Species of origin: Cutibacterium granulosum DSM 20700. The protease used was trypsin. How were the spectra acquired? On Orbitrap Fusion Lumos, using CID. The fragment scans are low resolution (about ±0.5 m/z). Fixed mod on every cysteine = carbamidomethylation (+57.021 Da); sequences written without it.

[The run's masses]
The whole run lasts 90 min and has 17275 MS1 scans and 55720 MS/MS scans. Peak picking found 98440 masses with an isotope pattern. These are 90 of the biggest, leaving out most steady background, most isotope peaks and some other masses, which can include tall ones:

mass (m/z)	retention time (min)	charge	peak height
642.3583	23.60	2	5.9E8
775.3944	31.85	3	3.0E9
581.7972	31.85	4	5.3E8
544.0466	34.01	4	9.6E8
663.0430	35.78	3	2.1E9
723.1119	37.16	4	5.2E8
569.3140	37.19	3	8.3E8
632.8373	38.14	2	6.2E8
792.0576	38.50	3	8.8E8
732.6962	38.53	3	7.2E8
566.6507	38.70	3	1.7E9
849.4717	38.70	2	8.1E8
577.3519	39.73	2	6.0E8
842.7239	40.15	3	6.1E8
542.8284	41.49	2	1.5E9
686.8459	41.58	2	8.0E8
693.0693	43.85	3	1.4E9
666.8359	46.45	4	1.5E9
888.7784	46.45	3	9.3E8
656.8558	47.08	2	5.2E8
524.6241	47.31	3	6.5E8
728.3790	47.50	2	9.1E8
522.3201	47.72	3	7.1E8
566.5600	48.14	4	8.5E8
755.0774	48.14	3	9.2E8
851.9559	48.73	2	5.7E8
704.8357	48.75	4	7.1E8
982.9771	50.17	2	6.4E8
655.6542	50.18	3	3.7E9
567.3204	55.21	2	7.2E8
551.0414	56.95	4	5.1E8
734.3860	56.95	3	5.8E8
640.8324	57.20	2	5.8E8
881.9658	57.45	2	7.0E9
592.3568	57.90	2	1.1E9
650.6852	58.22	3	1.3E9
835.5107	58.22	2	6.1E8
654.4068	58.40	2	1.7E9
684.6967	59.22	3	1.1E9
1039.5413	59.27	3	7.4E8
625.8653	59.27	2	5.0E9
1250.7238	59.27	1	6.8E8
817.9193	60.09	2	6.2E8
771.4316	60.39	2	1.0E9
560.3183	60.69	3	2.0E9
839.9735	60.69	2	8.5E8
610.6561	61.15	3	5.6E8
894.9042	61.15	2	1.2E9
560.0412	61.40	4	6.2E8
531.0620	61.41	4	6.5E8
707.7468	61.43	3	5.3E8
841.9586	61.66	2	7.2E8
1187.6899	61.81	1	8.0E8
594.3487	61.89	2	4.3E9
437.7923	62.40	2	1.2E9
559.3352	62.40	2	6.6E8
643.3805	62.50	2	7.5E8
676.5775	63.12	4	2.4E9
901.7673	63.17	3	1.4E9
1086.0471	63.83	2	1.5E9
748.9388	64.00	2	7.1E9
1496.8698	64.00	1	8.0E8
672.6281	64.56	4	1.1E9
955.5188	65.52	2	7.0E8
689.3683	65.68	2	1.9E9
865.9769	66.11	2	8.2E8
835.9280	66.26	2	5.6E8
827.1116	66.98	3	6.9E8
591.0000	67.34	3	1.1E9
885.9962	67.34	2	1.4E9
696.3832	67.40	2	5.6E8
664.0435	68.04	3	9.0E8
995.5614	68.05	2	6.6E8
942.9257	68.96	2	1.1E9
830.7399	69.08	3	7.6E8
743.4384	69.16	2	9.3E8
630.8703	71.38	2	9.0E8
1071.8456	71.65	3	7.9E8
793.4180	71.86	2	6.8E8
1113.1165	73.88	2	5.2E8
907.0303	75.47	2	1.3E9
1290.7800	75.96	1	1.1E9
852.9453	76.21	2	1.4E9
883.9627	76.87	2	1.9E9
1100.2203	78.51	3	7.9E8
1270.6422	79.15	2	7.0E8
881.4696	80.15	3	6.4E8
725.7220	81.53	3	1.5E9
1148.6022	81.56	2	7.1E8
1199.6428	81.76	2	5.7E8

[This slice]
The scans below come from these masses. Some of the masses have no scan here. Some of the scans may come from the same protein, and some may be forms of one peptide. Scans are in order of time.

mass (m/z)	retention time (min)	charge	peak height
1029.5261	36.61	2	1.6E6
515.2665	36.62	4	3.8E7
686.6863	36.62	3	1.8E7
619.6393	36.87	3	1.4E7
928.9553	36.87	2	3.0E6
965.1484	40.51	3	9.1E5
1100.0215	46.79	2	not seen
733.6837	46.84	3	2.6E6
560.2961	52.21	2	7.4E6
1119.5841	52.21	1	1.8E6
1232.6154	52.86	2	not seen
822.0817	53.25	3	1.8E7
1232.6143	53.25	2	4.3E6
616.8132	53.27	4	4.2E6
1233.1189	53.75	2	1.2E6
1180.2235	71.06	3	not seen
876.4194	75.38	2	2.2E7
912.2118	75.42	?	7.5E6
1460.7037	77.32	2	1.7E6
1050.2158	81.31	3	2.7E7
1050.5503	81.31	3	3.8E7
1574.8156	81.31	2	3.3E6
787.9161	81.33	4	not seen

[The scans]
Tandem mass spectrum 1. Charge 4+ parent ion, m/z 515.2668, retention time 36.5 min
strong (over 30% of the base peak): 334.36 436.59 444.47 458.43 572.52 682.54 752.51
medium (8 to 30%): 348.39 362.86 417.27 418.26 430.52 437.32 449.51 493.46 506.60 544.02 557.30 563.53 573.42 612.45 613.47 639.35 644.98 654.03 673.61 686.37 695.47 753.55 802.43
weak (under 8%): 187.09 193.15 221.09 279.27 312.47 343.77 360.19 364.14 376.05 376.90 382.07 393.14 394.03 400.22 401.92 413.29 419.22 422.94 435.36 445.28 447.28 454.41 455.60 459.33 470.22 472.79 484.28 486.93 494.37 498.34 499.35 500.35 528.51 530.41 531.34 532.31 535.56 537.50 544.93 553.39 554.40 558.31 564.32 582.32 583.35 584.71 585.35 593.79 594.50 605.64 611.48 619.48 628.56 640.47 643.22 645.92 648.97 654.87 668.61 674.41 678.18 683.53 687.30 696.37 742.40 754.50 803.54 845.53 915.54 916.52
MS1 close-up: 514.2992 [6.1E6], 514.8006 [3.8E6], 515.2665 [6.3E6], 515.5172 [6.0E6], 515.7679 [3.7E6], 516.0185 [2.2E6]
Fragment annotation: b6^2 (348.39) | y3 (413.29) | b4-18 (417.27) | b4 (435.36) | y12^3 (436.59) | b8^2 (458.43) | y4 (470.22) | y9^2 (493.46) | b5 (532.31) | y10^2 (544.02) | y5 (557.30) | y5+i (558.31) | y11-18^2 (563.53) | y11^2 (572.52) | y12-18^2 (644.98) | y12^2 (654.03) | y13-18^2 (673.61) | y13^2 (682.54) | y6 (686.37) | y6+i (687.30) | b6 (695.47) | b6+i (696.37) | b7 (752.51) | b7+i (753.55) | b8 (915.54)
Best hit: ILHAPYGYGTLSVESGTHR [secure]

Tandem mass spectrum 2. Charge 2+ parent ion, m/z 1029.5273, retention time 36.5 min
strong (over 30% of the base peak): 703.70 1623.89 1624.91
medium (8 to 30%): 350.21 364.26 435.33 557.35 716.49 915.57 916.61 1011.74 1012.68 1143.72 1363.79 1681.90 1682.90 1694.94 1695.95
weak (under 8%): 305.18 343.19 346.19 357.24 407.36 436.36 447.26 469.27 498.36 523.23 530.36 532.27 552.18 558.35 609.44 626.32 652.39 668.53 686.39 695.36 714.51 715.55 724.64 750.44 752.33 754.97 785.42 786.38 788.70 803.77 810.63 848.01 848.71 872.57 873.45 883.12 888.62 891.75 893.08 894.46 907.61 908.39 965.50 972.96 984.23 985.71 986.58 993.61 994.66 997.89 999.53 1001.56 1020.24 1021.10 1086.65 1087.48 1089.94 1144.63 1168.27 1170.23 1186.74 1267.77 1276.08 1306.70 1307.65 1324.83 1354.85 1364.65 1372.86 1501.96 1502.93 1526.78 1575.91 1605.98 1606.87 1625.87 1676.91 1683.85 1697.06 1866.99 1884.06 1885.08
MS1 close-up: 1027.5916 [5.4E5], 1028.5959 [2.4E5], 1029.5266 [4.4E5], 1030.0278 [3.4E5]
Same neutral mass as scan 1, at another charge and at about the same time. Shared peaks include scan 1's b4, b6, b8, y5 and y6.
Fragment annotation: b3 (364.26) | a4 (407.36) | b4 (435.33) | b4+i (436.36) | y5 (557.35) | y5+i (558.35) | y6 (686.39) | b6 (695.36) | y7 (785.42) | y16^2 (848.01) | y8 (872.57) | y8+i (873.45) | b8 (915.57) | y17^2 (916.61) | y9 (985.71) | y9+i (986.58) | y10 (1086.65) | y10+i (1087.48) | y11 (1143.72) | y11+i (1144.63) | b11 (1186.74) | y12 (1306.70) | y12+i (1307.65) | b13-18 (1354.85) | y13 (1363.79) | y13+i (1364.65) | b13 (1372.86) | b14 (1501.96) | b14+i (1502.93) | y14 (1526.78) | y15-18 (1605.98) | y15 (1623.89) | y15+i (1624.91) | y16 (1694.94) | y16+i (1695.95) | b18 (1884.06) | b18+i (1885.08)
Best hit: ILHAPYGYGTLSVESGTHR [secure]

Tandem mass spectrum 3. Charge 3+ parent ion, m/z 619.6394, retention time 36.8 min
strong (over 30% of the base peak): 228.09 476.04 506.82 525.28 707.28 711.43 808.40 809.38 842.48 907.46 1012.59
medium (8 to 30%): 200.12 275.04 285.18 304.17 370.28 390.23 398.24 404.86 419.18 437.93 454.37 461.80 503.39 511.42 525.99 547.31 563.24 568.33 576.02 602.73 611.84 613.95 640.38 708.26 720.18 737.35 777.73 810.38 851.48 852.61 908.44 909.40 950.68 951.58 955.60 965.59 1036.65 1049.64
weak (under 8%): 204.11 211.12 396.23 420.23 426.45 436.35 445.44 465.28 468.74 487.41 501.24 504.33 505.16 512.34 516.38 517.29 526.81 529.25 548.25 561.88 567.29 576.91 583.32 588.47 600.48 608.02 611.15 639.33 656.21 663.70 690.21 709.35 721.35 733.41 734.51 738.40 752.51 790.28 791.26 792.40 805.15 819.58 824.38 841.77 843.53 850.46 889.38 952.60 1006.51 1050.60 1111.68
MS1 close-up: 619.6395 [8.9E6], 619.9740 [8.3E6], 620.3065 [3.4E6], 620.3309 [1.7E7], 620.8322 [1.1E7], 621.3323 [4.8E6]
Fragment annotation: y2 (304.17) | y6^2 (404.86) | y3 (419.18) | y3+i (420.23) | b8^2 (426.45) | y7^2 (454.37) | b4 (465.28) | b9^2 (476.04) | b10^2 (525.28) | y4-18 (529.25) | y4 (547.31) | y4+i (548.25) | b11^2 (576.02) | prec-18^3 (613.95) | y5 (707.28) | y5+i (708.26) | b13^2 (720.18) | b14^2 (777.73) | y6 (808.40) | y6+i (809.38) | b8 (851.48) | b8+i (852.61) | y7 (907.46) | y7+i (908.44) | b9 (950.68) | b9+i (951.58) | y8 (1006.51) | b10 (1049.64) | b10+i (1050.60)
Best hit: LTHLPTGMVVTCQDER [secure]

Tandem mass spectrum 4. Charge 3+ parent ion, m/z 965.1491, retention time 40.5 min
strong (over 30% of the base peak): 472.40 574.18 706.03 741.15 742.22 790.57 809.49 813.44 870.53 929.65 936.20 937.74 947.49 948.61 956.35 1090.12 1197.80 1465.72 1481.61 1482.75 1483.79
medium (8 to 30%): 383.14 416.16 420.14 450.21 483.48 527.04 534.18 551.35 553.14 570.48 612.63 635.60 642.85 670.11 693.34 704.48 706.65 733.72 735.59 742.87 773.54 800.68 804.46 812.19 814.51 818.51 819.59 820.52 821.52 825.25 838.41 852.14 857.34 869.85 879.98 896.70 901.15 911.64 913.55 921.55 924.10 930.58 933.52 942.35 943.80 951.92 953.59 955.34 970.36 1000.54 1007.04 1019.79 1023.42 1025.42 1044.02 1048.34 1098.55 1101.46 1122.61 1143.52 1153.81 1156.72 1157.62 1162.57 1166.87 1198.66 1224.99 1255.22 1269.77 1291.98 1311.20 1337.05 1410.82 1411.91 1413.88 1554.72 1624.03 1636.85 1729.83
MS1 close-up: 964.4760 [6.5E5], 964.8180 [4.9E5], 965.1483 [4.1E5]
Fragment annotation: b5 (570.48) | b13^2 (706.03) | y12^2 (741.15) | b15^2 or y14^2 (812.19) | y8 (970.36) | b13 (1410.82) | y12 (1481.61)
Best hit: KKEIAELEQQAAAPDLWDDQEHAQK with an M+2 precursor [secure]

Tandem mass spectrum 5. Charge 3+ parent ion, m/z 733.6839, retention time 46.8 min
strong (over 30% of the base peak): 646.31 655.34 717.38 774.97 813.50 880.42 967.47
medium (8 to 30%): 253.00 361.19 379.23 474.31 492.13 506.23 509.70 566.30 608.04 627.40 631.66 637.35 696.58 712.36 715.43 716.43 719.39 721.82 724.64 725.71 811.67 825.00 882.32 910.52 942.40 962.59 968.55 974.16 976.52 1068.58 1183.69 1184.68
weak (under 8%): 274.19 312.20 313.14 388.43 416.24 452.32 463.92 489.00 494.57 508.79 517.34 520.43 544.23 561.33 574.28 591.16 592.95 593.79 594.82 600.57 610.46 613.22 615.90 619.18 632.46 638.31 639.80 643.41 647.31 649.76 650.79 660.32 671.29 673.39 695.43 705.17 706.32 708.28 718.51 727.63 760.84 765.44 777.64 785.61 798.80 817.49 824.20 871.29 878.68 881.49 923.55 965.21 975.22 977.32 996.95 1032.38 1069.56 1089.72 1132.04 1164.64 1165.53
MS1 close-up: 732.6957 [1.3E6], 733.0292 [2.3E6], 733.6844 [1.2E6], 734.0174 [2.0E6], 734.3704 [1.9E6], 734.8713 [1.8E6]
Fragment annotation: b2 (253.00) | b3 (416.24) | y5 (517.34) | b4 (544.23) | b9^2 (566.30) | b5 (643.41) | y6 (646.31) | y6+i (647.31) | b11^2 (660.32) | y7 (717.38) | y7+i (718.51) | y8 (880.42) | y8+i (881.49) | b16^2 (942.40) | y9 (967.47) | y9+i (968.55) | y17^2 (974.16) | y10 (1068.58) | y10+i (1069.56) | y11 (1183.69) | y11+i (1184.68)
Best hit: HDYKVEMLDTSYAEEAGIK [secure]

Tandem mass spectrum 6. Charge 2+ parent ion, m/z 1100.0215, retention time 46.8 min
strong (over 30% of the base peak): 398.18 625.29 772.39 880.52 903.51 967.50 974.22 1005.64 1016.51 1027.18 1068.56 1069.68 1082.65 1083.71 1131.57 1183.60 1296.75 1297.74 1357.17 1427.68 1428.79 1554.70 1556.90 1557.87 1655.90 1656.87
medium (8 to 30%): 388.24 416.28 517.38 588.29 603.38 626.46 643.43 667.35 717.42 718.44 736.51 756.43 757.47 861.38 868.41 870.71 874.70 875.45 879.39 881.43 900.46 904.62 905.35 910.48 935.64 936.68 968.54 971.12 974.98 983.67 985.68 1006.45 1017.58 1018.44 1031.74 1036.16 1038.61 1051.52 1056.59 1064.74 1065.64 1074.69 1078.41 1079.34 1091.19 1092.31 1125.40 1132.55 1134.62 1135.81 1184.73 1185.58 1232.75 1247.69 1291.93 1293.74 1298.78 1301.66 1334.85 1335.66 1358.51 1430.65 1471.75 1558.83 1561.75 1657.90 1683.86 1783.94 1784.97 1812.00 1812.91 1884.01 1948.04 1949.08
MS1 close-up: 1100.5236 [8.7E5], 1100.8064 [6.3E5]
Same neutral mass as scan 5, at another charge and at about the same time. Recurring here: that scan's b5, y5, y7, y8, y9, y10, y11 and y17^2.
Fragment annotation: a3 or y4 (388.24) | b3-18 (398.18) | b3 (416.28) | y5 (517.38) | b5-18 (625.29) | b5-18+i (626.46) | b5 (643.43) | y7 (717.42) | b6 (772.39) | a7 (875.45) | y8 (880.52) | y8+i (881.43) | b7 (903.51) | b7+i (904.62) | y9 (967.50) | y9+i (968.54) | y17^2 (974.22) | b8 (1016.51) | b8+i (1017.58) | b18^2 (1027.18) | y18^2 (1031.74) | y10-17 (1051.52) | y10 (1068.56) | y10+i (1069.68) | prec-18^2 (1091.19) | b9 (1131.57) | b9+i (1132.55) | y11 (1183.60) | y11+i (1184.73) | b10 (1232.75) | y12 (1296.75) | y12+i (1297.74) | b11-18 (1301.66) | y13 (1427.68) | y14 (1556.90) | y14+i (1557.87) | y15 (1655.90) | y15+i (1656.87) | y16 (1783.94)
Best hit: HDYKVEMLDTSYAEEAGIK [secure]

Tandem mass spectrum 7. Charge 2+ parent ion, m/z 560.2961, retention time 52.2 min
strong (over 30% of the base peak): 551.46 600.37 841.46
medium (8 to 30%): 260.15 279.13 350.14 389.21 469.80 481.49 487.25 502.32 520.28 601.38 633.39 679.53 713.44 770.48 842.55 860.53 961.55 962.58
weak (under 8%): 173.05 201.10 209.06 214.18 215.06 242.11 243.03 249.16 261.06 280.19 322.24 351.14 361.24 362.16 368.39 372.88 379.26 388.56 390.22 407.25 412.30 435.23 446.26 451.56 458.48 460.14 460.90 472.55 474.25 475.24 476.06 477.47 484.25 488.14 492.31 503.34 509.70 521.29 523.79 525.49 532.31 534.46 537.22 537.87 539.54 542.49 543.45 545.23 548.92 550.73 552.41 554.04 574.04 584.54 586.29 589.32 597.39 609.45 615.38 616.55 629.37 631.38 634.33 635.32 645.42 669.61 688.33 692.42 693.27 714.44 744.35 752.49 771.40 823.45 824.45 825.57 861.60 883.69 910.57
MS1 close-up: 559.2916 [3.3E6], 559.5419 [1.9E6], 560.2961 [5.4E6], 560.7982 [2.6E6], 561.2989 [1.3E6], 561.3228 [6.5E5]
Fragment annotation: b3-18 (242.11) | b3 (260.15) | y2 (279.13) | y3 (350.14) | y3+i (351.14) | b4-18 (389.21) | b4 (407.25) | b9^2 (469.80) | y8^2 (481.49) | y4 (487.25) | y4+i (488.14) | a5 (492.31) | b5-18 (502.32) | b5-18+i (503.34) | b5 (520.28) | b5+i (521.29) | prec-18^2 (551.46) | y5 (600.37) | y5+i (601.38) | b6-18 (615.38) | b6-18+i (616.55) | b6 (633.39) | b6+i (634.33) | y6 (713.44) | y6+i (714.44) | b7-18 (752.49) | b7 (770.48) | b7+i (771.40) | b8-18 (823.45) | b8 (841.46) | b8+i (842.55) | y7 (860.53) | y7+i (861.60) | y8 (961.55) | y8+i (962.58)
Best hit: SATFILHAPY [secure]

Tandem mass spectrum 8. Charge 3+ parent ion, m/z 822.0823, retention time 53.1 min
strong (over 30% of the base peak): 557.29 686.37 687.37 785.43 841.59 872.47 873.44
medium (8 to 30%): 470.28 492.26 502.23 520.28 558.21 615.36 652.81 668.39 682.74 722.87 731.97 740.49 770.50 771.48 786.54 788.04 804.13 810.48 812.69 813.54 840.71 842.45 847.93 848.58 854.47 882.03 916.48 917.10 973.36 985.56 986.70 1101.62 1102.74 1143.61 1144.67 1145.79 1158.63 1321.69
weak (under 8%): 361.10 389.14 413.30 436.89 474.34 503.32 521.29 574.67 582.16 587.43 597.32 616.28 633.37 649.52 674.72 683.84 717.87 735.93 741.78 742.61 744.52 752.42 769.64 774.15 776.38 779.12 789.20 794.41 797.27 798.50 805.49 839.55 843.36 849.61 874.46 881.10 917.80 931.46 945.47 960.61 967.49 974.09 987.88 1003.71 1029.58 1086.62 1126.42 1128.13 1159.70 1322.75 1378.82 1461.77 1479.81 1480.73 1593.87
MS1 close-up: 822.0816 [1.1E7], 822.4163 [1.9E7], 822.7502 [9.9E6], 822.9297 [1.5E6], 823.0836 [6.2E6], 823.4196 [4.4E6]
Relative to scan 2, this peptide measures about 406.19 Da heavier. Recurring here: that scan's y6, y7, y8, y9, y10, y11, y16^2 and y17^2. Moved by the same mass: scan 2's b3 to 770.50 (b7 here), b4 to 841.59 (b8 here), b6 to 1101.62 (b10 here), b8 to 1321.69 (b12 here).
Fragment annotation: y3 (413.30) | y4 (470.28) | b5-18 (502.23) | b5-18+i (503.32) | b5 (520.28) | y5 (557.29) | y5+i (558.21) | b6-18 (615.36) | b6-18+i (616.28) | b6 (633.37) | y6-18 (668.39) | y13^2 (682.74) | y6 (686.37) | y6+i (687.37) | b14^2 (740.49) | b7-18 (752.42) | b7 (770.50) | b7+i (771.48) | y7 (785.43) | y7+i (786.54) | b15-18^2 (788.04) | y15^2 (812.69) | b16^2 (840.71) | b8 (841.59) | b8+i (842.45) | y16^2 (847.93) | y8-18 (854.47) | y8 (872.47) | y8+i (873.44) | y17^2 (916.48) | y9-18 (967.49) | y18^2 (973.36) | y9 (985.56) | y9+i (986.70) | y19^2 (1029.58) | y10 (1086.62) | b10 (1101.62) | y11 (1143.61) | y11+i (1144.67) | b22^2 (1145.79) | b11 (1158.63) | b11+i (1159.70) | b12 (1321.69) | b12+i (1322.75) | b13 (1378.82) | b14-18 (1461.77) | b14 (1479.81) | b14+i (1480.73)
Best hit: SATFILHAPYGYGTLSVESGTHR [secure]

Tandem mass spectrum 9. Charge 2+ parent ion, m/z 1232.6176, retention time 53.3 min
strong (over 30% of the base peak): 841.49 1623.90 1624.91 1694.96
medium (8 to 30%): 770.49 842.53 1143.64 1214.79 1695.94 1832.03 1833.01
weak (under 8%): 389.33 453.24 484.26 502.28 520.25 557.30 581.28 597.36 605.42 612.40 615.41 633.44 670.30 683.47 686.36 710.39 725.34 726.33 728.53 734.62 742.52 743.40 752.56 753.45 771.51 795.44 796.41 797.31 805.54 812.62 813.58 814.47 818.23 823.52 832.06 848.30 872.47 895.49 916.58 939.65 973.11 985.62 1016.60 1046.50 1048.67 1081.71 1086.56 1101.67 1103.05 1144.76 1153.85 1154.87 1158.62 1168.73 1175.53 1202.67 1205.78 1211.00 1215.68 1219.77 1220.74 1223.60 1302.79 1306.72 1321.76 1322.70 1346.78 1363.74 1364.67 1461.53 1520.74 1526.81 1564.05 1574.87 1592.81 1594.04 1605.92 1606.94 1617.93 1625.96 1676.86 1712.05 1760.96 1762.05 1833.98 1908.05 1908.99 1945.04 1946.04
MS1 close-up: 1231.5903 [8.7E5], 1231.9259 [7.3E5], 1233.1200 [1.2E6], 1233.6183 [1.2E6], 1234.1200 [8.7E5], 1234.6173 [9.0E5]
Same neutral mass as scan 8, in a different charge state and at about the same time. Recurring here: that scan's b12, y5, y6, y8, y9, y10, y11 and y17^2.
Fragment annotation: b4-18 (389.33) | b5-18 (502.28) | b5 (520.25) | y5 (557.30) | b6-18 (615.41) | b6 (633.44) | y6 (686.36) | a7 (742.52) | b7-18 (752.56) | b7-18+i (753.45) | b7 (770.49) | b7+i (771.51) | a8 (813.58) | b8-18 (823.52) | b8 (841.49) | b8+i (842.53) | y8 (872.47) | y17^2 (916.58) | y9 (985.62) | y10 (1086.56) | b10 (1101.67) | y11 (1143.64) | y11+i (1144.76) | y21^2 (1153.85) | b11 (1158.62) | y12 (1306.72) | b12 (1321.76) | b12+i (1322.70) | y13 (1363.74) | y13+i (1364.67) | y14 (1526.81) | b15-18 (1574.87) | y15-18 (1605.92) | y15-18+i (1606.94) | y15 (1623.90) | y15+i (1624.91) | y16-18 (1676.86) | y16 (1694.96) | y16+i (1695.94) | b17-18 (1760.96) | b17-18+i (1762.05) | y17 (1832.03) | y17+i (1833.01) | b18 (1908.05) | b18+i (1908.99) | y18 (1945.04) | y18+i (1946.04)
Best hit: SATFILHAPYGYGTLSVESGTHR [secure]

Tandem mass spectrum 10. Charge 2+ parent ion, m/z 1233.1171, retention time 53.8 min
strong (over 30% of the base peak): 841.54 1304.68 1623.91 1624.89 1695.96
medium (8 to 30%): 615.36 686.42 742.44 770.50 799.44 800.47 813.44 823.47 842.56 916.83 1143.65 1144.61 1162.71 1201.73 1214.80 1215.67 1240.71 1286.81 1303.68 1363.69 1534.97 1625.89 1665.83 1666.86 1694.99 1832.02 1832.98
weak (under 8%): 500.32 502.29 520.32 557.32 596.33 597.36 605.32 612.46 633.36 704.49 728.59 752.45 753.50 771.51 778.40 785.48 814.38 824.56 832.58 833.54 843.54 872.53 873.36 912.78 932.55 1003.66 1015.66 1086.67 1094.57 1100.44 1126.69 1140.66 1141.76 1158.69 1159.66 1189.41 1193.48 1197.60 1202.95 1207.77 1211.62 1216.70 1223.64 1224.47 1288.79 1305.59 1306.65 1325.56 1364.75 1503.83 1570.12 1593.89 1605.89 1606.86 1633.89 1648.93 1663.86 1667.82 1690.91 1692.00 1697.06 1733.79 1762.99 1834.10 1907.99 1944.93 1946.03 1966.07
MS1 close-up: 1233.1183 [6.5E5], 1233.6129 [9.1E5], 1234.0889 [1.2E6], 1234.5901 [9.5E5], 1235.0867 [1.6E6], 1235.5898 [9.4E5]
Fragment annotation: b5-18 (502.29) | b5 (520.32) | y5 (557.32) | b6-18 (615.36) | b6 (633.36) | y6 (686.42) | a7 (742.44) | b7-18 (752.45) | b7 (770.50) | b7+i (771.51) | y7 (785.48) | a8 (813.44) | b8-18 (823.47) | b8 (841.54) | b8+i (842.56) | y8 (872.53) | y17^2 (916.83) | y10 (1086.67) | y11-17 (1126.69) | b11-18 (1140.66) | b11-18+i (1141.76) | y11 (1143.65) | y21-18^2 (1144.61) | b11 (1158.69) | y12-18 (1288.79) | b12-18 (1303.68) | b12-17 (1304.68) | b12-17+i (1305.59) | y12 (1306.65) | y13 (1363.69) | y13+i (1364.75) | y15-18 (1605.89) | y15 (1623.91) | y15+i (1624.89) | y16 (1694.99) | y17 (1832.02) | b18 (1907.99)
Best hit: SATFILHAPYGYGTLSVESGTHR with an M+1 precursor [secure]

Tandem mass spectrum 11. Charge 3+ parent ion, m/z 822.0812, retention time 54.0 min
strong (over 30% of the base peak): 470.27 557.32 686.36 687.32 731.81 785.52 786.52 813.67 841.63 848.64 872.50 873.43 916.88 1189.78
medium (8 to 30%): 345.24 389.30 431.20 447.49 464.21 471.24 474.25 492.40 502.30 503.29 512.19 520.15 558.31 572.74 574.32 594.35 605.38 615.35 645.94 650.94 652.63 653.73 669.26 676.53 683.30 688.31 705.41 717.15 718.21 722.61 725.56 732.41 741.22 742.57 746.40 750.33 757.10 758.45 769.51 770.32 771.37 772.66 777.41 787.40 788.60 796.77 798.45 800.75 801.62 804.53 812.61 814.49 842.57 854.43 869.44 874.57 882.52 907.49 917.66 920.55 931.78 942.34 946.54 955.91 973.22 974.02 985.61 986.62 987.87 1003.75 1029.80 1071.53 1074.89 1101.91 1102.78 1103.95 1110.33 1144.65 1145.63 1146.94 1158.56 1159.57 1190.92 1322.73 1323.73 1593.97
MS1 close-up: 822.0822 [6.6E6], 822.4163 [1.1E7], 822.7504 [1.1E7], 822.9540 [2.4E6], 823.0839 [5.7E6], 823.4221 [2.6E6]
Same neutral mass as scan 9, at another charge. Shared peaks include that scan's b8, b11, y5, y6, y8, y9 and y17^2.
Fragment annotation: b4-18 (389.30) | y4 (470.27) | y4+i (471.24) | b5-18 (502.30) | y5 (557.32) | y11^2 (572.74) | b6-18 (615.35) | y6 (686.36) | y6+i (687.32) | y7 (785.52) | y15^2 (812.61) | b8 (841.63) | b8+i (842.57) | y8-18 (854.43) | y8 (872.50) | y17^2 (916.88) | b9-18 (920.55) | y18^2 (973.22) | y9 (985.61) | y9+i (986.62) | y19^2 (1029.80) | b22^2 (1145.63) | b11 (1158.56)
Best hit: SATFILHAPYGYGTLSVESGTHR [secure]

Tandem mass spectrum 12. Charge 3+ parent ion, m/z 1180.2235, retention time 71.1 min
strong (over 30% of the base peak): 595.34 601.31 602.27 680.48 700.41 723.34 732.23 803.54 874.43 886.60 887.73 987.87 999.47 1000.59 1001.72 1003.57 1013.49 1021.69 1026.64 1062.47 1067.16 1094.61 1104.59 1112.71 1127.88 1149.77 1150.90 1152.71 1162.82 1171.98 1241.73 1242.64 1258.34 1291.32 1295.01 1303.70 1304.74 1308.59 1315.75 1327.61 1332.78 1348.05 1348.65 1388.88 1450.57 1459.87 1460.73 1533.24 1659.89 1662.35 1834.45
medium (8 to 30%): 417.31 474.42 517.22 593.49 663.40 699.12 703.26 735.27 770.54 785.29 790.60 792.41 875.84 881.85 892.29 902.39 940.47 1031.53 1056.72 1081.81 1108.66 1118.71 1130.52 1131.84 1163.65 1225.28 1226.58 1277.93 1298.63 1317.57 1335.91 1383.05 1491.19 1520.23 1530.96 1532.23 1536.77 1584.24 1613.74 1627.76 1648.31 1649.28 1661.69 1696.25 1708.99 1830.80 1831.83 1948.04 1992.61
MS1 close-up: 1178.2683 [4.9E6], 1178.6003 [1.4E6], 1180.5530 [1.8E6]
Fragment annotation: y3 (417.31) | b5 (601.31) | b5+i (602.27) | b6 (700.41) | y6 (803.54) | y7 (874.43) | b8 (886.60) | y15-18^2 (902.39) | b9 (999.47) | y8 (1003.57) | b10-18 (1094.61) | b10 (1112.71) | b21-18^2 (1130.52) | y30^3 (1150.90) | b11 (1241.73) | y23-18^2 (1317.57) | b24^2 (1332.78) | b12 (1388.88) | b13 (1459.87) | b13+i (1460.73) | b14 (1530.96) | b15 (1659.89)
Best hit: SRLEDVSVLLEFAAEGDDEDSEKEAEQELER with an M+1 precursor [secure]

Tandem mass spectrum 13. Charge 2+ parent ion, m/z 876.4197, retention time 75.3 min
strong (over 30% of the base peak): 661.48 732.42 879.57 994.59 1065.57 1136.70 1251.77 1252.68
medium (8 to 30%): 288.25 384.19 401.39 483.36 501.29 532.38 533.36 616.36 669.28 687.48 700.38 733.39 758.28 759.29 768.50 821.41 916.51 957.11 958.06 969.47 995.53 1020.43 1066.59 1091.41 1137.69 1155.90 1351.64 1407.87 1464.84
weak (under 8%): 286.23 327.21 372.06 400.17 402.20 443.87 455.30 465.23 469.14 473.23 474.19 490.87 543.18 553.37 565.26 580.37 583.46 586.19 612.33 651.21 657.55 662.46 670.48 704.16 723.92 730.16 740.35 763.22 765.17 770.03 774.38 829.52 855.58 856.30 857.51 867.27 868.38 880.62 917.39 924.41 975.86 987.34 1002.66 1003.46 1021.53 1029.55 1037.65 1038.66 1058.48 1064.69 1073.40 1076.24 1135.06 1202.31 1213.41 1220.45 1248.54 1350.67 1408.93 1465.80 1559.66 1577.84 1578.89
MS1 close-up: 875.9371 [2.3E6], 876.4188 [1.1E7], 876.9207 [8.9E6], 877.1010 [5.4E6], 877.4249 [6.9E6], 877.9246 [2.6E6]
Fragment annotation: b3 or y2 (288.25) | b4-18 (327.21) | b5-18 (384.19) | y3 (401.39) | b5 (402.20) | a6 (473.23) | b6-18 (483.36) | b6 (501.29) | y4 (532.38) | b7 (616.36) | y5 (661.48) | y5+i (662.46) | b8-18 (669.28) | b8-18+i (670.48) | b8 (687.48) | y6 (732.42) | y6+i (733.39) | b9-18 (740.35) | b9 (758.28) | b9+i (759.29) | y15^2 (768.50) | y7 (879.57) | y7+i (880.62) | y8 (994.59) | y8+i (995.53) | b11 (1020.43) | b11+i (1021.53) | y9 (1065.57) | y9+i (1066.59) | b12 (1091.41) | y10 (1136.70) | y10+i (1137.69) | y11 (1251.77) | y11+i (1252.68) | y12 (1350.67) | b14 (1351.64) | y13 (1407.87) | y13+i (1408.93) | y14 (1464.84) | y14+i (1465.80) | b16 (1577.84) | b16+i (1578.89)
Best hit: SEAGGVDAADFAEMLLR [secure]

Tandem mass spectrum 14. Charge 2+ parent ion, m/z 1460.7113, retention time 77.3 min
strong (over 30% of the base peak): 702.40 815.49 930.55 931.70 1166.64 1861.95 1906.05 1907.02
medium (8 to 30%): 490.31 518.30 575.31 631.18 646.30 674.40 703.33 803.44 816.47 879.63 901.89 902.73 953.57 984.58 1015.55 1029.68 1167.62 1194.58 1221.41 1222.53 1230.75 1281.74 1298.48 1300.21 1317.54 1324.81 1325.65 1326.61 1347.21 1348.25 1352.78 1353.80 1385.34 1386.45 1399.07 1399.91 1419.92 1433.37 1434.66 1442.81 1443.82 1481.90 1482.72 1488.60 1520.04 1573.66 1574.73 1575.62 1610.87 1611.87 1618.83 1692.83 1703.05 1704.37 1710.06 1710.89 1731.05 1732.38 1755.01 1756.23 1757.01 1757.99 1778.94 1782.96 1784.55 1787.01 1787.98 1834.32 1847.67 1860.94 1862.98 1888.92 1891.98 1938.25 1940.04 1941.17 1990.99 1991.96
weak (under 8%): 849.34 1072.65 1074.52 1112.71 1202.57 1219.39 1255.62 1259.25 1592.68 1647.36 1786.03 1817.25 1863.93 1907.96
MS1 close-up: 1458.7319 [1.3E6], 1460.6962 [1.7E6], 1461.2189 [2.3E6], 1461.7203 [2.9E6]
Fragment annotation: y4 (490.31) | b5 (518.30) | b6 (575.31) | a7 (646.30) | b7 (674.40) | y6 (702.40) | y6+i (703.33) | b8 (803.44) | y7 (815.49) | y7+i (816.47) | y8 (930.55) | y17^2 (953.57) | b10 (1015.55) | y9 (1029.68) | b11 (1112.71) | y10 (1166.64) | y10+i (1167.62) | y22^2 (1202.57) | y11 (1281.74) | y12 (1352.78) | y12+i (1353.80) | y13 (1481.90) | y13+i (1482.72) | y14-18 (1592.68) | y14 (1610.87) | y14+i (1611.87) | y15-17 (1692.83) | b17 (1755.01) | b18 (1891.98) | y17 (1906.05) | y17+i (1907.02) | b19 (1990.99) | b19+i (1991.96)
Best hit: (-17.03)-QTSFAGVEVLPVVEEADHVDIPDSDLR [secure]

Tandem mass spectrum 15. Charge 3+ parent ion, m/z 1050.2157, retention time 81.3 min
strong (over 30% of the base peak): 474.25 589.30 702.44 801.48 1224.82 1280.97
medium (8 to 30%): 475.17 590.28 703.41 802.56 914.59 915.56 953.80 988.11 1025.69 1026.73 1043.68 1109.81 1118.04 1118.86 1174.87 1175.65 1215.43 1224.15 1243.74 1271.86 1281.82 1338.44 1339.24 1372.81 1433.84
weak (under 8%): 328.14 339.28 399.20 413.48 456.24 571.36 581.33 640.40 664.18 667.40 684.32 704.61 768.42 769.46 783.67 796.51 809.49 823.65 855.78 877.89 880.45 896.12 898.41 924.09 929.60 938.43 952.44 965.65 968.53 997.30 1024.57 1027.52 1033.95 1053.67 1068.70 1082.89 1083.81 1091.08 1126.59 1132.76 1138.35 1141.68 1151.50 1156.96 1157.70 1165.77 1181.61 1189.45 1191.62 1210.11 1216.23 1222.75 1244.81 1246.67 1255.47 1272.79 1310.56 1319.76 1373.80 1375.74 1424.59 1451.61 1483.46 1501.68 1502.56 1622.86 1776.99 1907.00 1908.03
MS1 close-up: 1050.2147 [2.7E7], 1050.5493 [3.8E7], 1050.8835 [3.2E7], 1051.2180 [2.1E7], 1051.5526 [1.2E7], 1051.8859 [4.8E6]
Fragment annotation: b4 (399.20) | y4 (474.25) | y4+i (475.17) | y5-18 (571.36) | y5 (589.30) | y5+i (590.28) | b6 (640.40) | y6 (702.44) | y6+i (703.41) | b7 (768.42) | y7 (801.48) | y7+i (802.56) | y8 (914.59) | y8+i (915.56) | b17^2 (953.80) | b9 (968.53) | b18-18^2 (988.11) | b18^2 (997.30) | y9-18 (1025.69) | y9-18+i (1026.73) | y9 (1043.68) | b19^2 (1053.67) | y19^2 (1091.08) | b20^2 (1118.04) | b21^2 (1174.87) | b22-18^2 (1215.43) | b22^2 (1224.15) | y11 (1243.74) | y11+i (1244.81) | b23-18^2 (1271.86) | b23^2 (1280.97) | b24^2 (1338.44) | y12 (1372.81) | y12+i (1373.80) | y24^2 (1375.74) | b16 (1776.99)
Best hit: ALVDLQQTVDELNHSLESIELVLDPETK [secure]

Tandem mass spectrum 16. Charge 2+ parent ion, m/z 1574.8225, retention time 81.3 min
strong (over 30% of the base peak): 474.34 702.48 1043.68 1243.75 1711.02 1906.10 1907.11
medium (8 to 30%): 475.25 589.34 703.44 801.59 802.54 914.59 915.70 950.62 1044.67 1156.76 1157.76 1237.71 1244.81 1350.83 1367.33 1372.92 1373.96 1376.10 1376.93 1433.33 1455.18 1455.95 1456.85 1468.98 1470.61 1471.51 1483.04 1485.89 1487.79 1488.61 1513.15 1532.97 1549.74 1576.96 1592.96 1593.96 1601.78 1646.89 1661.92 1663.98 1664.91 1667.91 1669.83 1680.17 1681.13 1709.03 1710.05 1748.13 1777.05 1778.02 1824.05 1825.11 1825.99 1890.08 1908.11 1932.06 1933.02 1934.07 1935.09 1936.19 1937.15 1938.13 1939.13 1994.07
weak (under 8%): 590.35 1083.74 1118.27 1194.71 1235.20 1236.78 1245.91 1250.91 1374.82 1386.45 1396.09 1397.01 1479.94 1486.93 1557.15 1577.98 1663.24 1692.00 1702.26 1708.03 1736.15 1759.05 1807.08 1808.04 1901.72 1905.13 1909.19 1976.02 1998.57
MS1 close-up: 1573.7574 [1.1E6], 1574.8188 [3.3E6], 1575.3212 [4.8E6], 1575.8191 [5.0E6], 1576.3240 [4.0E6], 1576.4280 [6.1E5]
Same neutral mass as scan 15, at another charge and at about the same time. Recurring here: that scan's y5, y6, y7, y8, y9, y11, y12 and y24^2.
Fragment annotation: y4 (474.34) | y4+i (475.25) | y5 (589.34) | y5+i (590.35) | y6 (702.48) | y6+i (703.44) | y7 (801.59) | y7+i (802.54) | y8 (914.59) | y8+i (915.70) | b9-18 (950.62) | y9 (1043.68) | y9+i (1044.67) | b10 (1083.74) | b20^2 (1118.27) | y10 (1156.76) | y10+i (1157.76) | b11-18 (1194.71) | y11 (1243.75) | y11+i (1244.81) | y12 (1372.92) | y12+i (1373.96) | y24^2 (1376.10) | y25^2 (1433.33) | y13-17 (1468.98) | y26^2 (1483.04) | y13 (1485.89) | y13+i (1486.93) | b14 (1576.96) | b14+i (1577.98) | b15-17 (1646.89) | b15 (1663.98) | b15+i (1664.91) | y15-18 (1692.00) | y15 (1710.05) | y15+i (1711.02) | b16-18 (1759.05) | b16 (1777.05) | b16+i (1778.02) | y16-17 (1807.08) | y16-17+i (1808.04) | y16 (1824.05) | y16+i (1825.11) | b17 (1906.10) | b17+i (1907.11) | y17 (1937.15) | y17+i (1938.13) | b18-17 (1976.02)
Best hit: ALVDLQQTVDELNHSLESIELVLDPETK [secure]

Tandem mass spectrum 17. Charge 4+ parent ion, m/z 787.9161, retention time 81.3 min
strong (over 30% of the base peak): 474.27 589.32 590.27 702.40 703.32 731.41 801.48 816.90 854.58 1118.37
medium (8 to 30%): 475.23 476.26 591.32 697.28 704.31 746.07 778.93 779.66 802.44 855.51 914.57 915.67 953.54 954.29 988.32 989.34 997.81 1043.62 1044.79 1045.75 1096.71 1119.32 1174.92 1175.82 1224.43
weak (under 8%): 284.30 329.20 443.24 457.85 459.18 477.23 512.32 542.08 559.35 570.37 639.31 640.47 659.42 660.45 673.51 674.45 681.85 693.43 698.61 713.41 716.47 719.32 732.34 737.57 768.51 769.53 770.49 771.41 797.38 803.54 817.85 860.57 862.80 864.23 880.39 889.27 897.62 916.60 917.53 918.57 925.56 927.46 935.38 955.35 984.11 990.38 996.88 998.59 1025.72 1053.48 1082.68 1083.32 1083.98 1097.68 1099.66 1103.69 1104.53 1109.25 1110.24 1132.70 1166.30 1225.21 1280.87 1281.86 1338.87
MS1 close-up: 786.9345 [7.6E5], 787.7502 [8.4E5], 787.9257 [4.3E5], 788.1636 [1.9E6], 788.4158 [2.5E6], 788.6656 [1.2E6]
Same neutral mass as scan 16, at another charge and at about the same time. The peaks in common include scan 16's b20^2, y4, y5, y6, y7, y8 and y9.
Fragment annotation: b3 (284.30) | y4 (474.27) | y4+i (475.23) | b5 (512.32) | y5 (589.32) | y5+i (590.27) | b6 (640.47) | y6 (702.40) | y6+i (703.32) | b7 (768.51) | y7 (801.48) | y7+i (802.44) | y8 (914.57) | y8+i (915.67) | b17^2 (953.54) | y9 (1043.62) | b19-18^2 (1044.79) | b20^2 (1118.37) | b21^2 (1174.92) | b22^2 (1224.43) | b23^2 (1280.87)
Best hit: ALVDLQQTVDELNHSLESIELVLDPETK [secure]

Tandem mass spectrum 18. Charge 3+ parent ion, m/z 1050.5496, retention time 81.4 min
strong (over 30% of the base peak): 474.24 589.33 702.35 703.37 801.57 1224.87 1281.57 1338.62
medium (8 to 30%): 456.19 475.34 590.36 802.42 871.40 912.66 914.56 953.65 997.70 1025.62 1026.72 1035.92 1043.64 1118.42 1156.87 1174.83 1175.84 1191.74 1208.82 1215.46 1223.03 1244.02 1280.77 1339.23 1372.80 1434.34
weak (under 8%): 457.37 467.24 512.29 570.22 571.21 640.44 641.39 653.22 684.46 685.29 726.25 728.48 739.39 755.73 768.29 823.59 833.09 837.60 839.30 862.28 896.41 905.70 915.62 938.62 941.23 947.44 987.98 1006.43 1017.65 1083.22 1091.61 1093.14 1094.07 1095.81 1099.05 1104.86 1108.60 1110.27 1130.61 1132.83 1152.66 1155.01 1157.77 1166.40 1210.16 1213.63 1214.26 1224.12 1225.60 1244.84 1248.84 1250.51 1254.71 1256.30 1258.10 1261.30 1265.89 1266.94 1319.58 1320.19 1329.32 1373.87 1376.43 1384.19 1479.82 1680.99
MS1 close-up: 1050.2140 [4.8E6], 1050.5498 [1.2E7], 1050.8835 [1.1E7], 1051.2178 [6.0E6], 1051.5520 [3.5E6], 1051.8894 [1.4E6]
Compared with scan 17, this peptide measures about 0.99 Da heavier. The peaks in common include that scan's b20^2, b22^2, y4, y5, y6, y7, y8 and y9.
Fragment annotation: y4-18 (456.19) | y4-18+i (457.37) | y4 (474.24) | y4+i (475.34) | b5 (512.29) | y5 (589.33) | y5+i (590.36) | b6 (640.44) | y6 (702.35) | y6+i (703.37) | y7 (801.57) | y7+i (802.42) | b15^2 (833.09) | y8 (914.56) | y8+i (915.62) | b18^2 (997.70) | y9 (1043.64) | y19^2 (1091.61) | b20^2 (1118.42) | y10 (1156.87) | y10+i (1157.77) | y21^2 (1191.74) | b22^2 (1224.87) | b23^2 (1281.57) | b24^2 (1338.62) | y12 (1372.80) | y12+i (1373.87) | y24^2 (1376.43)
Best hit: ALVDLQQTVDELN(+0.98)HSLESIELVLDPETK [favoured]

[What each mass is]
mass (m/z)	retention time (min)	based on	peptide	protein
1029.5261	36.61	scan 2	ILHAPYGYGTLSVESGTHR	prfB
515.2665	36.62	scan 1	ILHAPYGYGTLSVESGTHR	prfB
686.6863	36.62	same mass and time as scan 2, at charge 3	ILHAPYGYGTLSVESGTHR	prfB
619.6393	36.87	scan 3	LTHLPTGMVVTCQDER	prfB
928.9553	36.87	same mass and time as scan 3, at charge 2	LTHLPTGMVVTCQDER	prfB
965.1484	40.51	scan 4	KKEIAELEQQAAAPDLWDDQEHAQK with an M+2 precursor	prfB
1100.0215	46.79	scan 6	HDYKVEMLDTSYAEEAGIK	prfB
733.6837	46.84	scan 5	HDYKVEMLDTSYAEEAGIK	prfB
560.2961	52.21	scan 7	SATFILHAPY	prfB
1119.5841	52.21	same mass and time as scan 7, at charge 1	SATFILHAPY	prfB
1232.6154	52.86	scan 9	SATFILHAPYGYGTLSVESGTHR	prfB
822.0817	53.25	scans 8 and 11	SATFILHAPYGYGTLSVESGTHR	prfB
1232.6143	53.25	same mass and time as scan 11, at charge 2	SATFILHAPYGYGTLSVESGTHR	prfB
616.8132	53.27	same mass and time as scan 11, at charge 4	SATFILHAPYGYGTLSVESGTHR	prfB
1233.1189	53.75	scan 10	SATFILHAPYGYGTLSVESGTHR with an M+1 precursor	prfB
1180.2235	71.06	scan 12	SRLEDVSVLLEFAAEGDDEDSEKEAEQELER with an M+1 precursor	prfB
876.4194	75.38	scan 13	SEAGGVDAADFAEMLLR	prfB
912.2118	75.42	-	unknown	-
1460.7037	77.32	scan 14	(-17.03)-QTSFAGVEVLPVVEEADHVDIPDSDLR	prfB
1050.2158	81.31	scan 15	ALVDLQQTVDELNHSLESIELVLDPETK	prfB
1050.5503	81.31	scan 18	ALVDLQQTVDELN(+0.98)HSLESIELVLDPETK (uncertain)	prfB, if the peptide is right
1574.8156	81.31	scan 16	ALVDLQQTVDELNHSLESIELVLDPETK	prfB
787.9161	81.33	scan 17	ALVDLQQTVDELNHSLESIELVLDPETK	prfB

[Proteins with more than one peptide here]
- Scans 1, 2, 3, 4, 5, 6, 7, 8, 9, 10, 11, 12, 13, 14, 15, 16 and 17: 10 peptides of Peptide chain release factor 2 (prfB, A0A9X5LTY6). These scans cover residues 15-67, 87-117, 146-162, 171-212, 226-252 and 275-290 of its 382 residues. Scan 18 may belong here too.